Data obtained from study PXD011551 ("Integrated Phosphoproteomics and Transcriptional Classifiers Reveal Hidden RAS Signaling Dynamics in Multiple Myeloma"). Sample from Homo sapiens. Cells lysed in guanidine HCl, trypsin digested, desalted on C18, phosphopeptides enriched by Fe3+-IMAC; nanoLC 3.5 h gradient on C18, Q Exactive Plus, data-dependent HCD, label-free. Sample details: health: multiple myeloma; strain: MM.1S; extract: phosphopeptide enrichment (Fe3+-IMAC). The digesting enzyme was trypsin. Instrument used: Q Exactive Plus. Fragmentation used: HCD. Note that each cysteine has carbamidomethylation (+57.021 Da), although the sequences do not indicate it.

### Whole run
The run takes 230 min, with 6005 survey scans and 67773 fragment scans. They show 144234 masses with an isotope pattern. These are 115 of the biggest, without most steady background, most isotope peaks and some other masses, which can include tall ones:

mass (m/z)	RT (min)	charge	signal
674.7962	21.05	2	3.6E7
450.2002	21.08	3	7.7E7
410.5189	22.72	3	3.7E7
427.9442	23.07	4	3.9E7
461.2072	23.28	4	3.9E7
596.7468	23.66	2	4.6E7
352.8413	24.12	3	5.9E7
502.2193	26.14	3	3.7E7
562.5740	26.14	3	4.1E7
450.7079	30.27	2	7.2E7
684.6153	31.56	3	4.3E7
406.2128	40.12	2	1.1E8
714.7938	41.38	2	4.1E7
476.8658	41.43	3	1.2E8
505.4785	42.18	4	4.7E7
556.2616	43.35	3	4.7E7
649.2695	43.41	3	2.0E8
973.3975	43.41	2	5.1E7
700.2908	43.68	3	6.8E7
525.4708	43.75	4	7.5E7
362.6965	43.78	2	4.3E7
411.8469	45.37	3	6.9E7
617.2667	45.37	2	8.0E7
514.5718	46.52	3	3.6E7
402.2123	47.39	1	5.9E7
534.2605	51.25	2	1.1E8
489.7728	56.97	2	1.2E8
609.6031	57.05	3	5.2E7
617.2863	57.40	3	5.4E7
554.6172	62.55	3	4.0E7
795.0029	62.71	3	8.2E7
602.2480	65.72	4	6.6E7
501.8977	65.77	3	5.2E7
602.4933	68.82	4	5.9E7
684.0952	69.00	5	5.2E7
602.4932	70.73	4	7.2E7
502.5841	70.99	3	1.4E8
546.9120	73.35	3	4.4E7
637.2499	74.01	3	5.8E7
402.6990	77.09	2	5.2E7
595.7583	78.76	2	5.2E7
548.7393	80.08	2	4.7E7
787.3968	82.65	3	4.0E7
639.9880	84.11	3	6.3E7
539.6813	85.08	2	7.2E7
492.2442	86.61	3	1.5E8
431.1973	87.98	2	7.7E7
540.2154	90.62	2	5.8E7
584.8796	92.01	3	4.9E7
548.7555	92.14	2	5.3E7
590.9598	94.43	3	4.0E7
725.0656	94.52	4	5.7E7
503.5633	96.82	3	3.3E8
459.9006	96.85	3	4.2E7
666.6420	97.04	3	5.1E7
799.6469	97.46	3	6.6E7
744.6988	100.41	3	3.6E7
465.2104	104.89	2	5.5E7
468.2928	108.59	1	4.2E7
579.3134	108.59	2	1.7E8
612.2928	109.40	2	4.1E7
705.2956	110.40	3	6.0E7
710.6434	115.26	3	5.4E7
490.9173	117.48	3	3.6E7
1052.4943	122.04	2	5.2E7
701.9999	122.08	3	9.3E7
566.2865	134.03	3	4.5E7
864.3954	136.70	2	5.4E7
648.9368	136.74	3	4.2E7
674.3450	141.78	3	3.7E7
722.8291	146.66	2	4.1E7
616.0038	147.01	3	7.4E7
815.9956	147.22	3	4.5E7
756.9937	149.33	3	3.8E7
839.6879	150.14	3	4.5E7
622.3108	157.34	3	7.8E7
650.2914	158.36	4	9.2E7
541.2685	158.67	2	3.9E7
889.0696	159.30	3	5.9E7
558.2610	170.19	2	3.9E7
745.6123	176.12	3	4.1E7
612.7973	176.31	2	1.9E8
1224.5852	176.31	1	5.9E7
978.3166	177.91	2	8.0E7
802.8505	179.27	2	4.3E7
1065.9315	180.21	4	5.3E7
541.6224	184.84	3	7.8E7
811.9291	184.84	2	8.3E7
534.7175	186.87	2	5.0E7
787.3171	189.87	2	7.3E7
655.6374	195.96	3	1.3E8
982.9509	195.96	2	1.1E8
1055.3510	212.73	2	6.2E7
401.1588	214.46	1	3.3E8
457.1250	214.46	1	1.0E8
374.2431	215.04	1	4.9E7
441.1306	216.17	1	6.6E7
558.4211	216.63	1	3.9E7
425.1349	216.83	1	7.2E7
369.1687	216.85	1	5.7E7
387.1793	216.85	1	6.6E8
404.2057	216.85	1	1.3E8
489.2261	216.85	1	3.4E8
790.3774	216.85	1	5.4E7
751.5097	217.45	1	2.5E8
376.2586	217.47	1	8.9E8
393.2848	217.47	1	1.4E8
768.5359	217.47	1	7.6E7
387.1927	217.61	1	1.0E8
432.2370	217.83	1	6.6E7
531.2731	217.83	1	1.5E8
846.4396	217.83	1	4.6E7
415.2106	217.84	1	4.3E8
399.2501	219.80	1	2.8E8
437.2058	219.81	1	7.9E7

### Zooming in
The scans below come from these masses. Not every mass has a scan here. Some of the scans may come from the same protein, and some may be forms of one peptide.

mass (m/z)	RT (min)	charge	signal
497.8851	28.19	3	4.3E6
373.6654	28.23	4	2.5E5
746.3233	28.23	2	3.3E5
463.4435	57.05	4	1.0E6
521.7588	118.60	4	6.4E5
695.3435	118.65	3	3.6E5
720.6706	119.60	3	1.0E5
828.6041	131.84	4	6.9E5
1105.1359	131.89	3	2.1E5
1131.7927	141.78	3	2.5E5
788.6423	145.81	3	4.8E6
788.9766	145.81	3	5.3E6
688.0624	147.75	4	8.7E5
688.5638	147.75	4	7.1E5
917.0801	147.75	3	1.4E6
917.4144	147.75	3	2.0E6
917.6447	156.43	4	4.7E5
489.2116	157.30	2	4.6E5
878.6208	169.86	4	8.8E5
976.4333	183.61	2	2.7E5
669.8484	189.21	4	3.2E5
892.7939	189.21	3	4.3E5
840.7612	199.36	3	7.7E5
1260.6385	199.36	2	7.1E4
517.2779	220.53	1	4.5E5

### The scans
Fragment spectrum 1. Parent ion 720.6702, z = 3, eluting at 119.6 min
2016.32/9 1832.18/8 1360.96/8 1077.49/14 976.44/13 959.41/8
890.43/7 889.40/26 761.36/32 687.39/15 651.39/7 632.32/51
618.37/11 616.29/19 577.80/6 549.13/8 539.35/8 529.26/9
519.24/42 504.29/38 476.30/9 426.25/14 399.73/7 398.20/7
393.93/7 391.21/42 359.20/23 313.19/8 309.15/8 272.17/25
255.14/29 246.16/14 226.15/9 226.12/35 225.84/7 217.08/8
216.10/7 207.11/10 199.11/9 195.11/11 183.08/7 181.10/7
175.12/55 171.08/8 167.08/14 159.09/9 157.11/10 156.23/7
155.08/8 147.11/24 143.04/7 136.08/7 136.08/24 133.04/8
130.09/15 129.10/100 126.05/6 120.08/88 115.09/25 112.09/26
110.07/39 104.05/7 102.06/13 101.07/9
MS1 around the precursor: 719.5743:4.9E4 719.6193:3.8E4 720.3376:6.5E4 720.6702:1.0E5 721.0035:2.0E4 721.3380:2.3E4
Peak annotations:
175.12: y1 +R
272.17: y2 +P
359.20: y3 +S
519.24: y4 +C
632.32: y5 +I
761.36: y6 +E
889.40: y7 +Q
976.44: y8 +S
1077.49: y9 +T
391.21: b3 +FSR
504.29: b4 +L
157.11: y1-H2O
255.14: y2-NH3
959.41: y8-NH3
399.73: b7-H3PO4(2+)
207.11: a2
476.30: a4
216.10: int SQ
217.08: int DT
101.07: immonium Q
102.06: immonium E
112.09: immonium R-NH3
120.08: immonium F
133.04: immonium C(cam)
What it could be:
  FSRLPS[Phospho]KADTSQEICSPR as its M+1 isotope (confident, 99%)

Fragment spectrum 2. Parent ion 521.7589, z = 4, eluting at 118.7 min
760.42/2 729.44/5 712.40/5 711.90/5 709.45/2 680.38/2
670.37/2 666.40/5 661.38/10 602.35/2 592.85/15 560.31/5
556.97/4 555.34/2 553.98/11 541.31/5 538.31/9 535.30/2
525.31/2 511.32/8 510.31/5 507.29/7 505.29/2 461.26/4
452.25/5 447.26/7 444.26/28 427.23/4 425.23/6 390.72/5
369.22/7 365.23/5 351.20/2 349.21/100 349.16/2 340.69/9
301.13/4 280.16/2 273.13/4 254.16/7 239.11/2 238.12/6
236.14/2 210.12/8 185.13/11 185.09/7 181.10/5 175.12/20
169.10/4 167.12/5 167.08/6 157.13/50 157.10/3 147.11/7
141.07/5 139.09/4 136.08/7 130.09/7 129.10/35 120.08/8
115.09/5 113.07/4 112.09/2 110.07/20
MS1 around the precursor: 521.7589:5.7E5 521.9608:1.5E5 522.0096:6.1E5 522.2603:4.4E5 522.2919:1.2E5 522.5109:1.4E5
Peak annotations:
175.12: y1 +R
444.26: y4 +PAT
349.21: y6(2+) +PR
560.31: y9(2+) +KLT[Phospho]
185.13: b2 +AL
427.23: y4-NH3
680.38: y6-NH3
340.69: y6-NH3(2+)
390.72: y7-H3PO4(2+)
511.32: y9-H3PO4(2+)
592.85: y10-H3PO4(2+)
661.38: y11-H3PO4(2+)
711.90: y12-H3PO4(2+)
167.12: b2-H2O
157.13: a2
169.10: int PA
239.11: int TH
254.16: int PR
273.13: int HY-CO
301.13: int HY
110.07: immonium H
112.09: immonium R-NH3
136.08: immonium Y
712.40: y12-H3PO4(2+) isotope
What it could be:
  ALTT[Phospho]PTHYKLT[Phospho]PRPATR (likely, 75%)
  ALT[Phospho]TPTHYKLT[Phospho]PRPATR (unlikely, 15%)
Too few site-determining ions to place the modification firmly.

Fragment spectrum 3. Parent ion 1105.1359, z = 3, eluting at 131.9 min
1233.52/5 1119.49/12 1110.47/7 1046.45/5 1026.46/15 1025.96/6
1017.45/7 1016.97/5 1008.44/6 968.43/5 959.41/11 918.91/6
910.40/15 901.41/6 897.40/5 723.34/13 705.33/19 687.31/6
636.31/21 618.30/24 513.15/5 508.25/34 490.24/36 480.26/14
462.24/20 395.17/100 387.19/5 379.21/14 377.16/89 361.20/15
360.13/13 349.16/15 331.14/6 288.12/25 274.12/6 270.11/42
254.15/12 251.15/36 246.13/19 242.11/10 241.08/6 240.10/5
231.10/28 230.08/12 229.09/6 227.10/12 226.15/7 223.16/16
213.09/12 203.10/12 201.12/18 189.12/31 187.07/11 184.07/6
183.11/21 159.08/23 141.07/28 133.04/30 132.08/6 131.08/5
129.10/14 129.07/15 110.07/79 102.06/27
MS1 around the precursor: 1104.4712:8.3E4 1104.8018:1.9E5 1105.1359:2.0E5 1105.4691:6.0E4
Peak annotations:
189.12: y2 +VA
395.17: b3 +EQH
508.25: b4 +L
636.31: b5 +Q
723.34: b6 +S
910.40: b15(2+)
1017.45: b17(2+) +DV
1110.47: b19(2+) +DA
240.10: b2-H2O
241.08: b2-NH3
377.16: b3-H2O
490.24: b4-H2O
618.30: b5-H2O
705.33: b6-H2O
918.91: b16-H3PO4(2+)
1008.44: b17-H2O(2+)
1025.96: b18-H3PO4(2+)
102.06: a1
480.26: a4
131.08: int AS-CO
141.07: int AS-H2O
159.08: int AS
187.07: int DA
203.10: int TE-CO
213.09: int TE-H2O
223.16: int HL-CO
226.15: int PK
229.09: int NN
230.08: int DN
231.10: int TE
246.13: int CL-CO
251.15: int HL
270.11: int GTE-H2O
274.12: int CL
288.12: int GTE
331.14: int CLG
379.21: int QHL
387.19: int GTEV
110.07: immonium H
133.04: immonium C(cam)
What it could be:
  EQHLQSPKECRTS[Phospho]ASDVDADNNCLGTEVA as its M+2 isotope (unlikely, 30%)
  EQHLQSPKECRTSAS[Phospho]DVDADNNCLGTEVA as its M+2 isotope (unlikely, 25%)
  EQHLQSPKECRT[Phospho]SASDVDADNNCLGTEVA as its M+2 isotope (unlikely, 10%)
  EQHLQS[Phospho]PKECRTSASDVDADNNCLGTEVA as its M+2 isotope (unlikely, 10%)
Too few site-determining ions to place the modification firmly.

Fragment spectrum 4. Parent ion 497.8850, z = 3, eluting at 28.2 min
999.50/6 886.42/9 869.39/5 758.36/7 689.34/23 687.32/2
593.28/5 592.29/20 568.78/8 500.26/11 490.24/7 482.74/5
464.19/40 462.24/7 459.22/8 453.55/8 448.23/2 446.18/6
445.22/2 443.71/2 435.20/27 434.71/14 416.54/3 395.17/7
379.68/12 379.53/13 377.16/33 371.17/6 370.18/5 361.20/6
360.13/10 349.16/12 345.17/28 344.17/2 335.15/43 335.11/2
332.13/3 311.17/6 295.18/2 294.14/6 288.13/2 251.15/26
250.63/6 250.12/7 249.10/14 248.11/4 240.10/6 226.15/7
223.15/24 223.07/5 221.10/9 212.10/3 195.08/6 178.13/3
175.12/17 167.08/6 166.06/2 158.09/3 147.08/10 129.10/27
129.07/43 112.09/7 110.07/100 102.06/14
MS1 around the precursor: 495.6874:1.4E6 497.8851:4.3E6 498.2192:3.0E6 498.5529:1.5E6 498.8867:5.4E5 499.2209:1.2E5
Peak annotations:
175.12: y1 +R
335.15: y2 +C
464.19: y3 +E
592.29: y4 +K
689.34: y5 +P
345.17: y5(2+)
395.17: b3 +EQH
158.09: y1-NH3
446.18: y3-H2O
288.13: y4-NH3(2+)
758.36: y6-H3PO4
379.68: y6-H3PO4(2+)
886.42: y7-H3PO4
443.71: y7-H3PO4(2+)
999.50: y8-H3PO4
500.26: y8-H3PO4(2+)
568.78: y9-H3PO4(2+)
240.10: b2-H2O
377.16: b3-H2O
490.24: b4-H2O
102.06: a1
223.15: int HL-CO
226.15: int PK
251.15: int HL
110.07: immonium H
112.09: immonium R-NH3
What it could be:
  EQHLQS[Phospho]PKECR (confident, 99%)

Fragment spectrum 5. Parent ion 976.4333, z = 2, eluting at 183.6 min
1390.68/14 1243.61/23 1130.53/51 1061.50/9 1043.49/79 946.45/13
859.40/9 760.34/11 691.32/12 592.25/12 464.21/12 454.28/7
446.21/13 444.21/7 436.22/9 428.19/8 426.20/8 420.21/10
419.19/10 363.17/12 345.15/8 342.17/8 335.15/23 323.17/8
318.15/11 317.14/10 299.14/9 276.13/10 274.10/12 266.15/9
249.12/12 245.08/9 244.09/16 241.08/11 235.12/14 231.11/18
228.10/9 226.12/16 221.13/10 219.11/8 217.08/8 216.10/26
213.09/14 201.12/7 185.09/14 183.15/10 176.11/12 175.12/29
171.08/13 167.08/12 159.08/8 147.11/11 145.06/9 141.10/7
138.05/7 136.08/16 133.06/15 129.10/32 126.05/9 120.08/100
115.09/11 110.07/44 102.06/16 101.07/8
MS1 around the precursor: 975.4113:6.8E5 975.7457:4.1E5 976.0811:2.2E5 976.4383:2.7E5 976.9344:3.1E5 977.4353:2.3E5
Peak annotations:
175.12: y1 +R
335.15: y2 +C
592.25: y4 +QE
691.32: y5 +V
249.12: b2 +FT
464.21: b5 +SGA
760.34: y6-H3PO4
859.40: y7-H3PO4
946.45: y8-H3PO4
1043.49: y9-H3PO4
1130.53: y10-H3PO4
1243.61: y11-H3PO4
231.11: b2-H2O
318.15: b3-H2O
446.21: b5-H2O
1390.68: b14-H3PO4
221.13: a2
436.22: a5
145.06: int SG
167.08: int SP-H2O
185.09: int SP
201.12: int LS
216.10: int SGA
219.11: int AF
276.13: int GAF
317.14: int TSGA
363.17: int SGAF
101.07: immonium Q
102.06: immonium E
120.08: immonium F
What it could be:
  FTSGAFLSPSVS[Phospho]VQECR (probable, 95%)

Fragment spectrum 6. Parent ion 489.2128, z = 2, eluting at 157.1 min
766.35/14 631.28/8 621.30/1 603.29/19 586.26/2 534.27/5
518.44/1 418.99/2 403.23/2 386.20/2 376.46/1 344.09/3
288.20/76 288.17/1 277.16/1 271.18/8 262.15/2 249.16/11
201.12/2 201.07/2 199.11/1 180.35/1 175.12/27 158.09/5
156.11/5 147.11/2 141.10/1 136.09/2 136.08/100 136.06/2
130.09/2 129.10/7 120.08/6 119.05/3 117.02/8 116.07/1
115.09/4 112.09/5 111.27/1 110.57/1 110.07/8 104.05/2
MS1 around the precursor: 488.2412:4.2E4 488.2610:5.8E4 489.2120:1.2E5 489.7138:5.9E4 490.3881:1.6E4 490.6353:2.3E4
Peak annotations:
175.12: y1 +R
288.20: y2 +L
403.23: y3 +D
534.27: y4 +M
277.16: b2 +LY
158.09: y1-NH3
271.18: y2-NH3
386.20: y3-NH3
603.29: y5-H3PO4
766.35: y6-H3PO4
249.16: a2
104.05: immonium M
112.09: immonium R-NH3
136.08: immonium Y
What it could be:
  LYS[Phospho]MDLR (confident, 99%)

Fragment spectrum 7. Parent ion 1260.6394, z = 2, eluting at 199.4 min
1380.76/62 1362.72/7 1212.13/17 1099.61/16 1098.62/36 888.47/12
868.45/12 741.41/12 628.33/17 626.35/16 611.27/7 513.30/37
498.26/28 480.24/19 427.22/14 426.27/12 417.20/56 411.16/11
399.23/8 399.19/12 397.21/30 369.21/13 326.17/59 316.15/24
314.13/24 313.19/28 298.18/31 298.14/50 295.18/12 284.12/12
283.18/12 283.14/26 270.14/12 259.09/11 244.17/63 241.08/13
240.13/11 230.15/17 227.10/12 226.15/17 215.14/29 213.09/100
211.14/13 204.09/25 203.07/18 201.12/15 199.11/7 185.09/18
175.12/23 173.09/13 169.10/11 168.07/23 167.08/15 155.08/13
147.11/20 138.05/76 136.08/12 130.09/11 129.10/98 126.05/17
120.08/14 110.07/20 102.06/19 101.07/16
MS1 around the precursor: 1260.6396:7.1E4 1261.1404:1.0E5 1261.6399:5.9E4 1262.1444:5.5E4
Peak annotations:
147.11: y1 +K
244.17: y2 +P
411.16: y3 +S[Phospho]
611.27: y5 +SI
203.07: b2 +DS
316.15: b3 +I
417.20: b4 +T
129.10: y1-H2O
130.09: y1-NH3
226.15: y2-H2O
313.19: y3-H3PO4
426.27: y4-H3PO4
513.30: y5-H3PO4
628.33: y6-H3PO4
741.41: y7-H3PO4
888.47: y8-H3PO4
1098.62: y10-H3PO4
1380.76: y13-H3PO4
298.14: b3-H2O
399.19: b4-H2O
283.14: int PGQ
283.18: int KPG
314.13: int TPD
326.17: int PDI
397.21: int PDIA
427.22: int ITPD
498.26: int PDIAT
626.35: int PDIATK
101.07: immonium Q
120.08: immonium F
What it could be:
  DSITPDIATKPGQPLFLDSIS[Phospho]PK (confident, 98%)

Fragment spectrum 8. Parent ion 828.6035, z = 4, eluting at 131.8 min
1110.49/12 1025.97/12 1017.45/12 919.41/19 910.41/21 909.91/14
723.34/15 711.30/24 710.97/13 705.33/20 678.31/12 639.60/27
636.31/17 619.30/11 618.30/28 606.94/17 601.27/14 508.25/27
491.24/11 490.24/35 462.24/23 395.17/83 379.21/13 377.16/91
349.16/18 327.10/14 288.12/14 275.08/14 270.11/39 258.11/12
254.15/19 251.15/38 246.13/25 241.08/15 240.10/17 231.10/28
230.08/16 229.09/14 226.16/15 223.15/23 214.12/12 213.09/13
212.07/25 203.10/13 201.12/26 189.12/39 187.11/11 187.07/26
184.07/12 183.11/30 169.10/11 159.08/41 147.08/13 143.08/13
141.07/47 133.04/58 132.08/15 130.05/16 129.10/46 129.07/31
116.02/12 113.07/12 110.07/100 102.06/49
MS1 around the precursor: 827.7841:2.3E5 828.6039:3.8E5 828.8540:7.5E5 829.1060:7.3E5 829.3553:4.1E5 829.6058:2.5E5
Peak annotations:
189.12: y2 +VA
258.11: b2 +EQ
395.17: b3 +H
508.25: b4 +L
636.31: b5 +Q
723.34: b6 +S
619.30: b10(2+)
910.41: b15(2+)
1017.45: b17(2+) +DV
1110.49: b19(2+) +DA
240.10: b2-H2O
241.08: b2-NH3
377.16: b3-H2O
490.24: b4-H2O
618.30: b5-H2O
705.33: b6-H2O
1025.97: b18-H3PO4(2+)
102.06: a1
270.11: int GTE-H2O
288.12: int GTE
379.21: int QHL
110.07: immonium H
133.04: immonium C(cam)
What it could be:
  EQHLQSPKECRTS[Phospho]ASDVDADNNCLGTEVA (unlikely, 35%)
  EQHLQSPKECRTSAS[Phospho]DVDADNNCLGTEVA (unlikely, 25%)
  EQHLQSPKECRT[Phospho]SASDVDADNNCLGTEVA (unlikely, 15%)
  EQHLQS[Phospho]PKECRTSASDVDADNNCLGTEVA (unlikely, 10%)
Too few site-determining ions to place the modification firmly.

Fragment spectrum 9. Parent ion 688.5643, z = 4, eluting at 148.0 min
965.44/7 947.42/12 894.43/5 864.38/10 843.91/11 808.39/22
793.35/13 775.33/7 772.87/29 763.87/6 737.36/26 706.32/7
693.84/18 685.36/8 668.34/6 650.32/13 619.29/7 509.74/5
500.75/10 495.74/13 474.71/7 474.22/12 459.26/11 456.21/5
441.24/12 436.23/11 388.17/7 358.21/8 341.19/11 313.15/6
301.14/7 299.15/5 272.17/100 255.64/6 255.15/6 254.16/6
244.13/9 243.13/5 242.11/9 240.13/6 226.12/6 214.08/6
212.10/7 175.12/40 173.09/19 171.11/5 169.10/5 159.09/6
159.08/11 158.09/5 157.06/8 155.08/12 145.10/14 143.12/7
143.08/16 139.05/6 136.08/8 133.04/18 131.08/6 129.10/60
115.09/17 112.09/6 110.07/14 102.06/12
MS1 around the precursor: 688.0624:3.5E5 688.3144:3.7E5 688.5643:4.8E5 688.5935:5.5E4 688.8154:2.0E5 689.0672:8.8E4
Peak annotations:
175.12: y1 +R
272.17: y2 +P
358.21: b4
459.26: b5 +T
619.29: b6 +C
706.32: b7 +S
793.35: b8 +S
864.38: b9 +A
965.44: b10 +T
158.09: y1-NH3
254.16: y2-H2O
255.15: y2-NH3
436.23: y7-H3PO4(2+)
500.75: y8-H3PO4(2+)
650.32: y11-H3PO4(2+)
693.84: y12-H3PO4(2+)
737.36: y13-H3PO4(2+)
772.87: y14-H3PO4(2+)
808.39: y15-H3PO4(2+)
843.91: y16-H3PO4(2+)
894.43: y17-H3PO4(2+)
441.24: b5-H2O
301.14: b6-H2O(2+)
775.33: b8-H2O
388.17: b8-H2O(2+)
947.42: b10-H2O
474.22: b10-H2O(2+)
474.71: b10-NH3(2+)
509.74: b11-H2O(2+)
115.09: int AA-CO
131.08: int AS-CO
143.08: int AA
143.12: int GL-CO
145.10: int AT-CO
155.08: int AT-H2O
159.08: int AS
171.11: int GL
173.09: int AT
226.12: int ATA-H2O
243.13: int LE
244.13: int ATA
102.06: immonium E
112.09: immonium R-NH3
133.04: immonium C(cam)
159.09: immonium W
What it could be:
  KASATCSSATAAASSGLEEWTSRS[Phospho]PR as its M+2 isotope (probable, 95%)

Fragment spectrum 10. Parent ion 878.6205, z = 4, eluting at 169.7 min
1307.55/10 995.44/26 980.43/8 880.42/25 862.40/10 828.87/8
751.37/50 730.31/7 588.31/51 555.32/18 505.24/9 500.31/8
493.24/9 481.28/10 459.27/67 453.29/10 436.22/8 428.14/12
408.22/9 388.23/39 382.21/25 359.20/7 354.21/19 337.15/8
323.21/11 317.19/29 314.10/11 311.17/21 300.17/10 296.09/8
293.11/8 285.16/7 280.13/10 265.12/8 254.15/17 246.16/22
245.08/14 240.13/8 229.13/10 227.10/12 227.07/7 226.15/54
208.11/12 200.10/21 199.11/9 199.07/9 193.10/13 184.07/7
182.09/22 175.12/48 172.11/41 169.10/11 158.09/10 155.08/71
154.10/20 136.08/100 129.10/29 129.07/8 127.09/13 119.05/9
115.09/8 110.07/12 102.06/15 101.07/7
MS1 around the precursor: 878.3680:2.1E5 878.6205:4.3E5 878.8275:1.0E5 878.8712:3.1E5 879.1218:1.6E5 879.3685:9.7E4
Peak annotations:
175.12: y1 +R
246.16: y2 +A
317.19: y3 +A
388.23: y4 +A
459.27: y5 +A
588.31: y6 +E
751.37: y7 +Y
880.42: y8 +E
995.44: y9 +D
200.10: b2 +QA
158.09: y1-NH3
229.13: y2-NH3
300.17: y3-NH3
862.40: y8-H2O
1307.55: y12-H3PO4
182.09: b2-H2O
280.13: b3-NH3
337.15: b4-NH3
436.22: b5-NH3
493.24: b6-NH3
101.07: a1
172.11: a2
127.09: int PG-CO
129.07: int GA
155.08: int PG
169.10: int AP
199.11: int PE-CO
227.07: int ED-H2O
227.10: int PE
245.08: int ED
254.15: int PGV
265.12: int EY-CO
285.16: int GVGA
293.11: int EY
311.17: int PGVG
382.21: int PGVGA
481.28: int PGVGAV
102.06: immonium E
136.08: immonium Y
What it could be:
  QAPGVGAVGGGS[Phospho]PEREEVGAGYNS[Phospho]EDEYEAAAAR as its M+1 isotope (likely, 70%)
  QAPGVGAVGGGS[Phospho]PEREEVGAGY[Phospho]NSEDEYEAAAAR as its M+1 isotope (unlikely, 15%)
Too few site-determining ions to place the modification firmly.

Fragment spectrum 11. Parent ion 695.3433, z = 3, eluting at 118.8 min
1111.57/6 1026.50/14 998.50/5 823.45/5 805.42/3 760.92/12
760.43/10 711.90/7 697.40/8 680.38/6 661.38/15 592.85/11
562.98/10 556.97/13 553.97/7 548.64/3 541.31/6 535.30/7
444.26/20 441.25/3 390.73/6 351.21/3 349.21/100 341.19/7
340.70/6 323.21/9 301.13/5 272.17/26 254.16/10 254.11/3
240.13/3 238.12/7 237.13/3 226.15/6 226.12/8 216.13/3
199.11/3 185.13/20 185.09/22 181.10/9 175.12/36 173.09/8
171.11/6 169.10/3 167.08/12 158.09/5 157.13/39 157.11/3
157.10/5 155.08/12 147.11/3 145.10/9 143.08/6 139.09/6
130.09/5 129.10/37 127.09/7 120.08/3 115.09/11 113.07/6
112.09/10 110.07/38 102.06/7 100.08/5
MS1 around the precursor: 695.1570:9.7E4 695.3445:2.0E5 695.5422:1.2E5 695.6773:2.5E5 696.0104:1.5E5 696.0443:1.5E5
Peak annotations:
175.12: y1 +R
444.26: y4 +PAT
349.21: y6(2+) +PR
185.13: b2 +AL
157.11: y1-H2O
158.09: y1-NH3
680.38: y6-NH3
340.70: y6-NH3(2+)
390.73: y7-H3PO4(2+)
592.85: y10-H3PO4(2+)
661.38: y11-H3PO4(2+)
711.90: y12-H3PO4(2+)
760.43: y13-H3PO4(2+)
157.13: a2
145.10: int AT-CO
155.08: int AT-H2O
169.10: int PA
171.11: int PT-CO
173.09: int AT
181.10: int PT-H2O
199.11: int PT
254.16: int PR
301.13: int HY
110.07: immonium H
112.09: immonium R-NH3
760.92: y13-H3PO4(2+) isotope
What it could be:
  ALTT[Phospho]PTHYKLT[Phospho]PRPATR (likely, 65%)
  ALT[Phospho]TPTHYKLT[Phospho]PRPATR (unlikely, 30%)
Too few site-determining ions to place the modification firmly.

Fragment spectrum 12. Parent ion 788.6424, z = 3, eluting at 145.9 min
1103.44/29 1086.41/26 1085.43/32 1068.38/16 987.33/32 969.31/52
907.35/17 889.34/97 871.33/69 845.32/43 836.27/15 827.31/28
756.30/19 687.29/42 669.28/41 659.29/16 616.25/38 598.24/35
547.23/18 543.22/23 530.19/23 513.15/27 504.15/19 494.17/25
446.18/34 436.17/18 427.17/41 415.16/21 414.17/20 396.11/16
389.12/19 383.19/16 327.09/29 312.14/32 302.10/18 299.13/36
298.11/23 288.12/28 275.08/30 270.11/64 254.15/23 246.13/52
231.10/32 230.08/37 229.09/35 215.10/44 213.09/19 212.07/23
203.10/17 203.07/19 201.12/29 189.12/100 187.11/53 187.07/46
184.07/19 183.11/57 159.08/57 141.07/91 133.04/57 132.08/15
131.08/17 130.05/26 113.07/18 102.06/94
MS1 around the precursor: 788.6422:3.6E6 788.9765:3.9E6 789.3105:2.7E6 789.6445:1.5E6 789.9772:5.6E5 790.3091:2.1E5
Peak annotations:
189.12: y2 +VA
446.18: b3 +ECR
547.23: b4 +T
987.33: b8
494.17: b8(2+)
1086.41: b9 +V
616.25: b5-H3PO4
687.29: b6-H3PO4
889.34: b8-H3PO4
969.31: b8-H2O
1068.38: b9-H2O
1103.44: b10-H3PO4
102.06: a1
270.11: int GTE-H2O
288.12: int GTE
302.10: int DAD
389.12: int NNC
415.16: int ADNN
504.15: int DNNC
133.04: immonium C(cam)
What it could be:
  ECRTS[Phospho]ASDVDADNNCLGTEVA (likely, 75%)
  ECRT[Phospho]SASDVDADNNCLGTEVA (unlikely, 10%)
Too few site-determining ions to place the modification firmly.

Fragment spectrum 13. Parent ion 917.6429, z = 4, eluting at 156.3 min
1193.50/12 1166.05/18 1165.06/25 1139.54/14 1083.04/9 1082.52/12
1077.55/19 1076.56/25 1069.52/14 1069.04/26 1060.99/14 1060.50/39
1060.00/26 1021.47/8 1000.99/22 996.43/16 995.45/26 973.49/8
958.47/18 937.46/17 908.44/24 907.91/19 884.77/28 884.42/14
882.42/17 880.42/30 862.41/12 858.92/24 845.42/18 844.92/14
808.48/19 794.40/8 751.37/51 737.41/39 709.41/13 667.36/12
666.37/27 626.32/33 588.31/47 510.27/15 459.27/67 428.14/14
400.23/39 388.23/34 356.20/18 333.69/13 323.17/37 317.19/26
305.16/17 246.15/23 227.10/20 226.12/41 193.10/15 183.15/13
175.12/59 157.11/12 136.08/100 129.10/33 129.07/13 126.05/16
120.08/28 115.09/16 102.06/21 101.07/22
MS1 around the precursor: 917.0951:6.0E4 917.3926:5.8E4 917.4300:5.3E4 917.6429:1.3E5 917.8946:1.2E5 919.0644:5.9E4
Peak annotations:
175.12: y1 +R
246.15: y2 +A
317.19: y3 +A
388.23: y4 +A
459.27: y5 +A
588.31: y6 +E
751.37: y7 +Y
880.42: y8 +E
995.45: y9 +D
356.20: b3 +RQA
510.27: b5 +PG
666.37: b7 +VG
333.69: b7(2+)
737.41: b8 +A
907.91: b18(2+)
1021.47: b21(2+) +VGA
157.11: y1-H2O
862.41: y8-H2O
1193.50: y11-H3PO4
1076.56: b13-H3PO4
794.40: b17-H3PO4(2+)
858.92: b18-H3PO4(2+)
908.44: b19-H3PO4(2+)
1000.99: b22-H3PO4(2+)
1082.52: b23-H3PO4(2+)
1139.54: b24-H3PO4(2+)
709.41: a8
129.07: int GA
226.12: int APG
227.10: int PE
101.07: immonium Q
102.06: immonium E
136.08: immonium Y
What it could be:
  RQAPGVGAVGGGS[Phospho]PEREEVGAGYNS[Phospho]EDEYEAAAAR as its M+1 isotope (probable, 95%)

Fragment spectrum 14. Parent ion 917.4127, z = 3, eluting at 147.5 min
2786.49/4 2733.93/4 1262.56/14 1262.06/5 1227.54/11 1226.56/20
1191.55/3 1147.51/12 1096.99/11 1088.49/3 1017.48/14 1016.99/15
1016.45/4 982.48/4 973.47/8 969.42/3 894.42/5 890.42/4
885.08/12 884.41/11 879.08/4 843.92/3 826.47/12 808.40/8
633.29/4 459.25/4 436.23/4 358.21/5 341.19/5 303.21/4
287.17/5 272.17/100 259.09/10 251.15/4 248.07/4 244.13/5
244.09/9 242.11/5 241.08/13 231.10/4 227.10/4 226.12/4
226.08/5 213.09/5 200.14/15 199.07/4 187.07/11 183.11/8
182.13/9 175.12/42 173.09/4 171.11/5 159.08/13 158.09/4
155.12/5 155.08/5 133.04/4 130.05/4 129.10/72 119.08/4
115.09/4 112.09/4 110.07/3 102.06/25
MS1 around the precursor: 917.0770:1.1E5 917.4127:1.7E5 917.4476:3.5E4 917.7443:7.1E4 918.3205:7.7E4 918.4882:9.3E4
Peak annotations:
175.12: y1 +R
272.17: y2 +P
969.42: y7
200.14: b2 +KA
287.17: b3 +S
358.21: b4 +A
459.25: b5 +T
633.29: b14(2+)
158.09: y1-NH3
341.19: y3-H3PO4
436.23: y7-H3PO4(2+)
808.40: y15-H3PO4(2+)
973.47: y19-H3PO4(2+)
1016.99: y20-H3PO4(2+)
1096.99: y21-H3PO4(2+)
1226.56: y24-H3PO4(2+)
182.13: b2-H2O
183.11: b2-NH3
1147.51: b23-NH3(2+)
884.41: precursor-H3PO4(3+)
155.08: int AT-H2O
159.08: int AS
171.11: int GL
173.09: int AT
226.12: int ATA-H2O
231.10: int EE-CO
241.08: int EE-H2O
244.13: int ATA
248.07: int CS
259.09: int EE
102.06: immonium E
112.09: immonium R-NH3
133.04: immonium C(cam)
What it could be:
  KASATCSSATAAASSGLEEWTSRS[Phospho]PR as its M+1 isotope (probable, 95%)

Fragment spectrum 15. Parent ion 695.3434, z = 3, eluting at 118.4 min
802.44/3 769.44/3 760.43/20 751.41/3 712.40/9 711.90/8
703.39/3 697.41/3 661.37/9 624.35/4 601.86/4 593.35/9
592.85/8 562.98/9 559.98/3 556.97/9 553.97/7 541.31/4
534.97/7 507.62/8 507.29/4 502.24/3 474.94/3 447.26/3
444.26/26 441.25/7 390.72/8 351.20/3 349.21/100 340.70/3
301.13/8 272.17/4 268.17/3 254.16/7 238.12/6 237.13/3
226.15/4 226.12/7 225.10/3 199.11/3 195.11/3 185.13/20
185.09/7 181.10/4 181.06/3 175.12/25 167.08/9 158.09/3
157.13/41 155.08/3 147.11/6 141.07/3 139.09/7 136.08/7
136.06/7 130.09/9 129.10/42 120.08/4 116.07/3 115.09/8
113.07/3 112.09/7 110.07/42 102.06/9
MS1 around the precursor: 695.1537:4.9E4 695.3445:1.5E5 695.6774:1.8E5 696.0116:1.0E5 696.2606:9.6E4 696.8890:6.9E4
Peak annotations:
175.12: y1 +R
444.26: y4 +PAT
697.41: y6 +PR
349.21: y6(2+)
185.13: b2 +AL
158.09: y1-NH3
340.70: y6-NH3(2+)
390.72: y7-H3PO4(2+)
447.26: y8-H3PO4(2+)
592.85: y10-H3PO4(2+)
661.37: y11-H3PO4(2+)
711.90: y12-H3PO4(2+)
760.43: y13-H3PO4(2+)
268.17: b3-H2O
157.13: a2
181.10: int PT-H2O
199.11: int PT
254.16: int PR
301.13: int HY
110.07: immonium H
112.09: immonium R-NH3
136.08: immonium Y
593.35: y10-H3PO4(2+) isotope
712.40: y12-H3PO4(2+) isotope
What it could be:
  ALTT[Phospho]PTHYKLT[Phospho]PRPATR (possible, 60%)
  ALT[Phospho]TPTHYKLT[Phospho]PRPATR (unlikely, 30%)
Too few site-determining ions to place the modification firmly.

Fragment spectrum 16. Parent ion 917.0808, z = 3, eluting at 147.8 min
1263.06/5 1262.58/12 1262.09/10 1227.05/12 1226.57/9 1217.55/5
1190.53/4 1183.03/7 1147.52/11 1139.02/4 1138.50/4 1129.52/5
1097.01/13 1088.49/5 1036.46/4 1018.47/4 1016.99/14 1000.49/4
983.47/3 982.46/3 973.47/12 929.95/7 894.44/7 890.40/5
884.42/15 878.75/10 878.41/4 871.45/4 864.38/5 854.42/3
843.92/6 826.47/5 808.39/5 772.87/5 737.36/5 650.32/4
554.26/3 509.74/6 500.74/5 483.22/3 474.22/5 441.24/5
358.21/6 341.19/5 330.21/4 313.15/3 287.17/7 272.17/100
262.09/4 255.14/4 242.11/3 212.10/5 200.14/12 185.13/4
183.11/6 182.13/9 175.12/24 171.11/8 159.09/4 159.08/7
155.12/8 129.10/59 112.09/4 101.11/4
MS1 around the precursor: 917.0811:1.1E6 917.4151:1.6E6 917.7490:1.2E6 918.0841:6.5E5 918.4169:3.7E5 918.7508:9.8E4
Peak annotations:
175.12: y1 +R
272.17: y2 +P
200.14: b2 +KA
287.17: b3 +S
358.21: b4 +A
864.38: b9
483.22: b10(2+) +T
554.26: b12(2+) +AA
255.14: y2-NH3
341.19: y3-H3PO4
871.45: y7-H3PO4
1000.49: y8-H3PO4
650.32: y11-H3PO4(2+)
737.36: y13-H3PO4(2+)
772.87: y14-H3PO4(2+)
808.39: y15-H3PO4(2+)
843.92: y16-H3PO4(2+)
894.44: y17-H3PO4(2+)
929.95: y18-H3PO4(2+)
973.47: y19-H3PO4(2+)
1016.99: y20-H3PO4(2+)
1097.01: y21-H3PO4(2+)
1183.03: y23-H3PO4(2+)
1226.57: y24-H3PO4(2+)
182.13: b2-H2O
183.11: b2-NH3
441.24: b5-H2O
474.22: b10-H2O(2+)
1018.47: b11-H2O
509.74: b11-H2O(2+)
1147.52: b23-NH3(2+)
1190.53: b24-H3PO4(2+)
101.11: a1
330.21: a4
884.42: precursor-H3PO4(3+)
159.08: int AS
171.11: int GL
262.09: int TC
112.09: immonium R-NH3
159.09: immonium W
What it could be:
  KASATCSSATAAASSGLEEWTSRS[Phospho]PR (probable, 95%)

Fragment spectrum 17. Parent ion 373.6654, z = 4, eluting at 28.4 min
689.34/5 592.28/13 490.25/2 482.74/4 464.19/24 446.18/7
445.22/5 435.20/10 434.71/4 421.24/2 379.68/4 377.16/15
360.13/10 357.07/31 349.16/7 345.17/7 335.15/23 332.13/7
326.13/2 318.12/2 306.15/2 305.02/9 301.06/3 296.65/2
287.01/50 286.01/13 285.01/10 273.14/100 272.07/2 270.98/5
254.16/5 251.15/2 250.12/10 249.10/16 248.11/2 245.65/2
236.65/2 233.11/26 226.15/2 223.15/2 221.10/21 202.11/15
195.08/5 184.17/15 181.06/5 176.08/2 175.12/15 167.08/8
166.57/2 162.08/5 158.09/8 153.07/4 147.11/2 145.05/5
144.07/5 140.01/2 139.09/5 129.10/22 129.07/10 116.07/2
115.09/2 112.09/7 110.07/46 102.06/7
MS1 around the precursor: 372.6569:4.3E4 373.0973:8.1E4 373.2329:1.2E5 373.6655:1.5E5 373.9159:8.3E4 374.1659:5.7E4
Same neutral mass as scan 4, at another charge and at about the same time. Shared peaks include that scan's y1, y2, y3, y4, y5 and y5(2+).
Peak annotations:
175.12: y1 +R
335.15: y2 +C
464.19: y3 +E
592.28: y4 +K
296.65: y4(2+)
689.34: y5 +P
345.17: y5(2+)
158.09: y1-NH3
318.12: y2-NH3
446.18: y3-H2O
379.68: y6-H3PO4(2+)
377.16: b3-H2O
102.06: a1
110.07: immonium H
112.09: immonium R-NH3
What it could be:
  EQHLQS[Phospho]PKECR (confident, 99%)

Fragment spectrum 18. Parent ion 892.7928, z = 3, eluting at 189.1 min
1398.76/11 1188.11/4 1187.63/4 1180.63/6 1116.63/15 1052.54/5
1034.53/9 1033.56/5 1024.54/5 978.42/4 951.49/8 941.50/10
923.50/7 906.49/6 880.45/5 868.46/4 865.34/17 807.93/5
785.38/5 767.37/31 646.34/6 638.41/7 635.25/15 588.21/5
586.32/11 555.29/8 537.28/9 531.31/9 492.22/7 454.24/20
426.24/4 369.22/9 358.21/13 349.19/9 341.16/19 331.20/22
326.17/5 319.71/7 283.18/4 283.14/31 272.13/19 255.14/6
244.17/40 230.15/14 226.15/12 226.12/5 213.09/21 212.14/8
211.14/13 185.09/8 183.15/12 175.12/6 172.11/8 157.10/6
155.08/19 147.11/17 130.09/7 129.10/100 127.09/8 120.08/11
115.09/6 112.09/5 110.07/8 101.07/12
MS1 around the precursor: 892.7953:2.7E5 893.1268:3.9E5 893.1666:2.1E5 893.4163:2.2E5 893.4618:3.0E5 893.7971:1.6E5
Peak annotations:
147.11: y1 +K
244.17: y2 +P
331.20: y3 +S
531.31: y5 +SI
646.34: y6 +D
906.49: y8 +FL
1116.63: y10 +PL
1398.76: y13 +PGQ
272.13: b2 +RD
865.34: b7
978.42: b8 +I
129.10: y1-H2O
130.09: y1-NH3
226.15: y2-H2O
157.10: y3-H2O(2+)
341.16: b3-H3PO4
454.24: b4-H3PO4
555.29: b5-H3PO4
635.25: b5-H2O
767.37: b7-H3PO4
880.45: b8-H3PO4
951.49: b9-H3PO4
1052.54: b10-H3PO4
1180.63: b11-H3PO4
1024.54: b19-H3PO4(2+)
127.09: int PG-CO
155.08: int PG
183.15: int PL-CO
185.09: int SP
211.14: int PL
212.14: int TK-H2O
213.09: int PD
226.12: int QP
230.15: int TK
283.14: int PGQ
283.18: int KPG
326.17: int PDI
358.21: int PLF
586.32: int PLFLD
101.07: immonium Q
112.09: immonium R-NH3
120.08: immonium F
What it could be:
  RDS[Phospho]ITPDIATKPGQPLFLDSISPK (confident, 98%)

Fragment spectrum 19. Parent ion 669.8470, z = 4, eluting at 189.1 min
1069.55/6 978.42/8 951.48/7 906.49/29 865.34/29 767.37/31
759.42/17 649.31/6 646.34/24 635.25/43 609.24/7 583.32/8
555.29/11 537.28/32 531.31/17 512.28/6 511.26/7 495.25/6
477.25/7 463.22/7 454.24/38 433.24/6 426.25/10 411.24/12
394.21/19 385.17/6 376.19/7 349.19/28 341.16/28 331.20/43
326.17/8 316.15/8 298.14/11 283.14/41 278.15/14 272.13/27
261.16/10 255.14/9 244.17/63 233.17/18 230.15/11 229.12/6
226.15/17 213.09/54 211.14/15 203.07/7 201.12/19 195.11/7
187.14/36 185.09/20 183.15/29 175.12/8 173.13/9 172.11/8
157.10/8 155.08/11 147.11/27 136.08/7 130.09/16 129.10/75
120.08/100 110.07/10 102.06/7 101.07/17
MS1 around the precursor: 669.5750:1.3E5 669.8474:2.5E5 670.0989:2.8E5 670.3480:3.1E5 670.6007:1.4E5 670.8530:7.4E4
The same neutral mass as scan 18, at another charge and at about the same time. Shared peaks include that scan's b7, b8, y1, y2, y3, y5, y6 and y8.
Peak annotations:
147.11: y1 +K
244.17: y2 +P
331.20: y3 +S
531.31: y5 +SI
646.34: y6 +D
759.42: y7 +L
906.49: y8 +F
272.13: b2 +RD
865.34: b7
978.42: b8 +I
129.10: y1-H2O
130.09: y1-NH3
226.15: y2-H2O
157.10: y3-H2O(2+)
341.16: b3-H3PO4
454.24: b4-H3PO4
555.29: b5-H3PO4
635.25: b5-H2O
278.15: b5-H3PO4(2+)
767.37: b7-H3PO4
951.48: b9-H3PO4
155.08: int PG
173.13: int SI-CO
183.15: int PL-CO
185.09: int SP
201.12: int SI
203.07: int DS
211.14: int PL
213.09: int PD
229.12: int DI
230.15: int TK
233.17: int LF-CO
261.16: int LF
283.14: int PGQ
298.14: int LDS-H2O
316.15: int LDS
326.17: int PDI
376.19: int FLD
411.24: int KPGQ
463.22: int FLDS
101.07: immonium Q
120.08: immonium F
What it could be:
  RDS[Phospho]ITPDIATKPGQPLFLDSISPK (confident, 98%)

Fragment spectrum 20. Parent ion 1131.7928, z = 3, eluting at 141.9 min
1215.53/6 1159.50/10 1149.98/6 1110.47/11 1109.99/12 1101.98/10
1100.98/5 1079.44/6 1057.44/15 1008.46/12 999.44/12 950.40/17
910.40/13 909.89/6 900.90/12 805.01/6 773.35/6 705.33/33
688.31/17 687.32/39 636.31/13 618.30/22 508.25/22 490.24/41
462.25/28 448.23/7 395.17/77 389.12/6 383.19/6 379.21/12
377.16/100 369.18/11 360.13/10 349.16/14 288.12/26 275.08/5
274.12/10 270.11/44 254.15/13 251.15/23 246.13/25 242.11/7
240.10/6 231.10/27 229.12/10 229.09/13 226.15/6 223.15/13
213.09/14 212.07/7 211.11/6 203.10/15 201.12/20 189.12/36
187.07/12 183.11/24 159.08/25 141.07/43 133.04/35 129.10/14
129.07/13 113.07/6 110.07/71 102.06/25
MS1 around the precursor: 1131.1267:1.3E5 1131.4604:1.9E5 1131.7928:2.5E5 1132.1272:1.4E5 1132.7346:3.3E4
Peak annotations:
189.12: y2 +VA
395.17: b3 +EQH
508.25: b4 +L
636.31: b5 +Q
910.40: b15(2+)
1110.47: b19(2+)
240.10: b2-H2O
377.16: b3-H2O
490.24: b4-H2O
618.30: b5-H2O
705.33: b6-H3PO4
102.06: a1
141.07: int SA-H2O
159.08: int SA
187.07: int DA
201.12: int EV-CO
211.11: int EV-H2O
223.15: int HL-CO
226.15: int PK
229.09: int NN
229.12: int EV
246.13: int CL-CO
251.15: int HL
274.12: int CL
275.08: int NC
379.21: int QHL
389.12: int NNC
110.07: immonium H
133.04: immonium C(cam)
What it could be:
  EQHLQS[Phospho]PKECRTSASDVDADNNCLGT[Phospho]EVA as its M+2 isotope (unlikely, 25%)
  EQHLQS[Phospho]PKECRTSAS[Phospho]DVDADNNCLGTEVA as its M+2 isotope (unlikely, 20%)
  EQHLQS[Phospho]PKECRTS[Phospho]ASDVDADNNCLGTEVA as its M+2 isotope (unlikely, 15%)
  EQHLQS[Phospho]PKECRT[Phospho]SASDVDADNNCLGTEVA as its M+2 isotope (unlikely, 5%)
Too few site-determining ions to place the modification firmly.

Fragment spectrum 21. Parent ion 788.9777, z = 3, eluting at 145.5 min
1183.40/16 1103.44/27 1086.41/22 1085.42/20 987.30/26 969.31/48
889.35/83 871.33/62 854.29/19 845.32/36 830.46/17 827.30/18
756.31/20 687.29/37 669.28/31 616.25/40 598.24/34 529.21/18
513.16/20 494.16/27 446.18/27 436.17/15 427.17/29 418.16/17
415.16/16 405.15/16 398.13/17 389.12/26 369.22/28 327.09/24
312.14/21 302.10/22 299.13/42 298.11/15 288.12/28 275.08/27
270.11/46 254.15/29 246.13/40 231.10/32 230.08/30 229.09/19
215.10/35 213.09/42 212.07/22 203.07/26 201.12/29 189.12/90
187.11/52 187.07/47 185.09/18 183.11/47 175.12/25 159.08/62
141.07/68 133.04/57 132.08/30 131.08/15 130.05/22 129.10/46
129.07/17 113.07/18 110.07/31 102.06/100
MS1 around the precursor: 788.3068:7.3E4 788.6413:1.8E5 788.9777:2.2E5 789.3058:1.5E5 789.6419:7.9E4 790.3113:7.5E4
Peak annotations:
189.12: y2 +VA
446.18: b3 +ECR
494.16: b8(2+)
1086.41: b9 +V
529.21: b4-H2O
616.25: b5-H3PO4
687.29: b6-H3PO4
854.29: b7-H2O
889.35: b8-H3PO4
969.31: b8-H2O
1103.44: b10-H3PO4
1183.40: b10-H2O
102.06: a1
270.11: int GTE-H2O
288.12: int GTE
302.10: int DAD
389.12: int NNC
415.16: int ADNN
133.04: immonium C(cam)
What it could be:
  ECRTS[Phospho]ASDVDADNNCLGTEVA as its M+1 isotope (unlikely, 35%)
  ECRT[Phospho]SASDVDADNNCLGTEVA as its M+1 isotope (unlikely, 35%)
Too few site-determining ions to place the modification firmly.

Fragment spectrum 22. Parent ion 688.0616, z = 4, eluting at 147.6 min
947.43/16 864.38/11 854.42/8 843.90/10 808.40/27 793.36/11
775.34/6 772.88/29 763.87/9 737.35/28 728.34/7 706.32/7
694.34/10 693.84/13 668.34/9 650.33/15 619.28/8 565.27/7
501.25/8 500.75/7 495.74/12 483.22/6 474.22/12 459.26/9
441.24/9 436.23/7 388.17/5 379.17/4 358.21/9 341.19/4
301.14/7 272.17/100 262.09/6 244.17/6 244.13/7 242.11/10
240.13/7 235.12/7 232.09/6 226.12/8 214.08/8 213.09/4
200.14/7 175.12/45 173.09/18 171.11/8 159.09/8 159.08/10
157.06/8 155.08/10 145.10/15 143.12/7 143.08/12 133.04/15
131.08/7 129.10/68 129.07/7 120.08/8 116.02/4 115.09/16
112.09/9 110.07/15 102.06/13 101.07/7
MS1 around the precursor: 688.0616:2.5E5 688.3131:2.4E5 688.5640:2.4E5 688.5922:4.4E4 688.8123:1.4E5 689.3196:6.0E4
The same neutral mass as scan 16, at another charge and at about the same time. Shared peaks include scan 16's b2, b4, b9, b10(2+), y1 and y2.
Peak annotations:
175.12: y1 +R
272.17: y2 +P
200.14: b2 +KA
358.21: b4 +SA
459.26: b5 +T
619.28: b6 +C
706.32: b7 +S
793.36: b8 +S
864.38: b9 +A
483.22: b10(2+) +T
341.19: y3-H3PO4
436.23: y7-H3PO4(2+)
500.75: y8-H3PO4(2+)
565.27: y9-H3PO4(2+)
650.33: y11-H3PO4(2+)
693.84: y12-H3PO4(2+)
737.35: y13-H3PO4(2+)
772.88: y14-H3PO4(2+)
808.40: y15-H3PO4(2+)
843.90: y16-H3PO4(2+)
441.24: b5-H2O
301.14: b6-H2O(2+)
775.34: b8-H2O
388.17: b8-H2O(2+)
947.43: b10-H2O
474.22: b10-H2O(2+)
115.09: int AA-CO
131.08: int AS-CO
143.08: int AA
143.12: int GL-CO
145.10: int AT-CO
155.08: int AT-H2O
159.08: int AS
171.11: int GL
173.09: int AT
214.08: int SSG-H2O
226.12: int ATA-H2O
232.09: int SSG
244.13: int ATA
262.09: int TC
102.06: immonium E
112.09: immonium R-NH3
133.04: immonium C(cam)
159.09: immonium W
501.25: y8-H3PO4(2+) isotope
What it could be:
  KASATCSSATAAASSGLEEWTSRS[Phospho]PR (probable, 90%)

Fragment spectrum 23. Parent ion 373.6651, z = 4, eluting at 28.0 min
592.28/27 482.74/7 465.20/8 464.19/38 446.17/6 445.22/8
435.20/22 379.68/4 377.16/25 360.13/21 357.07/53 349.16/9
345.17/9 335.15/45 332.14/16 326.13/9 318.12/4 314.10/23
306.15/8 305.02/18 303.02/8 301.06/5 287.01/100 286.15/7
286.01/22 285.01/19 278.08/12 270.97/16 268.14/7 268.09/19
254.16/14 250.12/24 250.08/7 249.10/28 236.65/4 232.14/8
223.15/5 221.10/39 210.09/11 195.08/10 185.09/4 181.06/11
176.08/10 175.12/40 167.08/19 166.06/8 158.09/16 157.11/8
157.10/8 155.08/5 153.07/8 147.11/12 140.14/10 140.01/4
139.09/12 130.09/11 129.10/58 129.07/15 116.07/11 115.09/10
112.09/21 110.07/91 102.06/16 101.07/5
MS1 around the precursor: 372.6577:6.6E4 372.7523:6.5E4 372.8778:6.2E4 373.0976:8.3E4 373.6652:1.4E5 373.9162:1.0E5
Same precursor as scan 17 and at about the same time. Shared peaks include scan 17's y1, y2, y3, y4 and y5(2+).
Peak annotations:
175.12: y1 +R
335.15: y2 +C
464.19: y3 +E
592.28: y4 +K
345.17: y5(2+) +P
157.11: y1-H2O
158.09: y1-NH3
318.12: y2-NH3
446.17: y3-H2O
379.68: y6-H3PO4(2+)
377.16: b3-H2O
102.06: a1
101.07: immonium Q
110.07: immonium H
112.09: immonium R-NH3
What it could be:
  EQHLQS[Phospho]PKECR (confident, 99%)

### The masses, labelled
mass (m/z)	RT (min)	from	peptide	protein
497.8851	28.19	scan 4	EQHLQS[Phospho]PKECR	SEMA4A
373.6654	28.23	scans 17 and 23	EQHLQS[Phospho]PKECR	SEMA4A
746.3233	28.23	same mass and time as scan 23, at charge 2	EQHLQS[Phospho]PKECR	SEMA4A
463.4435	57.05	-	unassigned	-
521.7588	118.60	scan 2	ALTT[Phospho]PTHYKLT[Phospho]PRPATR (site uncertain)	NUP98
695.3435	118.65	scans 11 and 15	ALTT[Phospho]PTHYKLT[Phospho]PRPATR (site uncertain)	NUP98
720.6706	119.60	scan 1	FSRLPS[Phospho]KADTSQEICSPR as its M+1 isotope	NUP98
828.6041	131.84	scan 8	EQHLQSPKECRTS[Phospho]ASDVDADNNCLGTEVA (site uncertain)	SEMA4A
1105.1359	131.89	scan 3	EQHLQSPKECRTS[Phospho]ASDVDADNNCLGTEVA as its M+2 isotope (only a guess)	SEMA4A, if the peptide is right
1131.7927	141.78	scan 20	EQHLQS[Phospho]PKECRTSASDVDADNNCLGT[Phospho]EVA as its M+2 isotope (only a guess)	SEMA4A, if the peptide is right
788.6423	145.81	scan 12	ECRTS[Phospho]ASDVDADNNCLGTEVA (site uncertain)	SEMA4A
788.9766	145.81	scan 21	ECRTS[Phospho]ASDVDADNNCLGTEVA as its M+1 isotope (only a guess)	SEMA4A, if the peptide is right
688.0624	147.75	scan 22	KASATCSSATAAASSGLEEWTSRS[Phospho]PR	OTUD5
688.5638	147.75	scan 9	KASATCSSATAAASSGLEEWTSRS[Phospho]PR as its M+2 isotope	OTUD5
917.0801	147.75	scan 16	KASATCSSATAAASSGLEEWTSRS[Phospho]PR	OTUD5
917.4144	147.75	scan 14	KASATCSSATAAASSGLEEWTSRS[Phospho]PR as its M+1 isotope	OTUD5
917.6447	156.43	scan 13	RQAPGVGAVGGGS[Phospho]PEREEVGAGYNS[Phospho]EDEYEAAAAR as its M+1 isotope	OTUD5
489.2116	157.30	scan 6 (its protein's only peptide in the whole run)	LYS[Phospho]MDLR	CBX7 (rests on one peptide)
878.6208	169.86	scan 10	QAPGVGAVGGGS[Phospho]PEREEVGAGYNS[Phospho]EDEYEAAAAR as its M+1 isotope (site uncertain)	OTUD5
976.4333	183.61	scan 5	FTSGAFLSPSVS[Phospho]VQECR	NUP98
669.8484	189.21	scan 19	RDS[Phospho]ITPDIATKPGQPLFLDSISPK	ZNF800
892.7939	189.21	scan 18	RDS[Phospho]ITPDIATKPGQPLFLDSISPK	ZNF800
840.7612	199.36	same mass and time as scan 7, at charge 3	DSITPDIATKPGQPLFLDSIS[Phospho]PK	ZNF800
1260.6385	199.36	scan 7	DSITPDIATKPGQPLFLDSIS[Phospho]PK	ZNF800
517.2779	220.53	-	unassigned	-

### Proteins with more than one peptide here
- Scans 1, 2, 5, 11 and 15: 3 peptides of Nuclear pore complex protein Nup98-Nup96 (NUP98, P52948). These scans cover residues 543-559, 1013-1030 and 1053-1069 of its 1817 residues.
- Scans 4, 8, 12, 17 and 23: 3 peptides of Semaphorin-4A (SEMA4A, Q9H3S1). These scans cover residues 733-761 of its 761 residues. Scans 3, 20 and 21 may belong here too.
- Scans 7, 18 and 19: 2 peptides of Zinc finger protein 800 (ZNF800, Q2TB10). These scans cover residues 315-338 of its 664 residues.
- Scans 9, 10, 13, 14, 16 and 22: 3 peptides of OTU domain-containing protein 5 (OTUD5, Q96G74). These scans cover residues 153-187 and 429-454 of its 571 residues.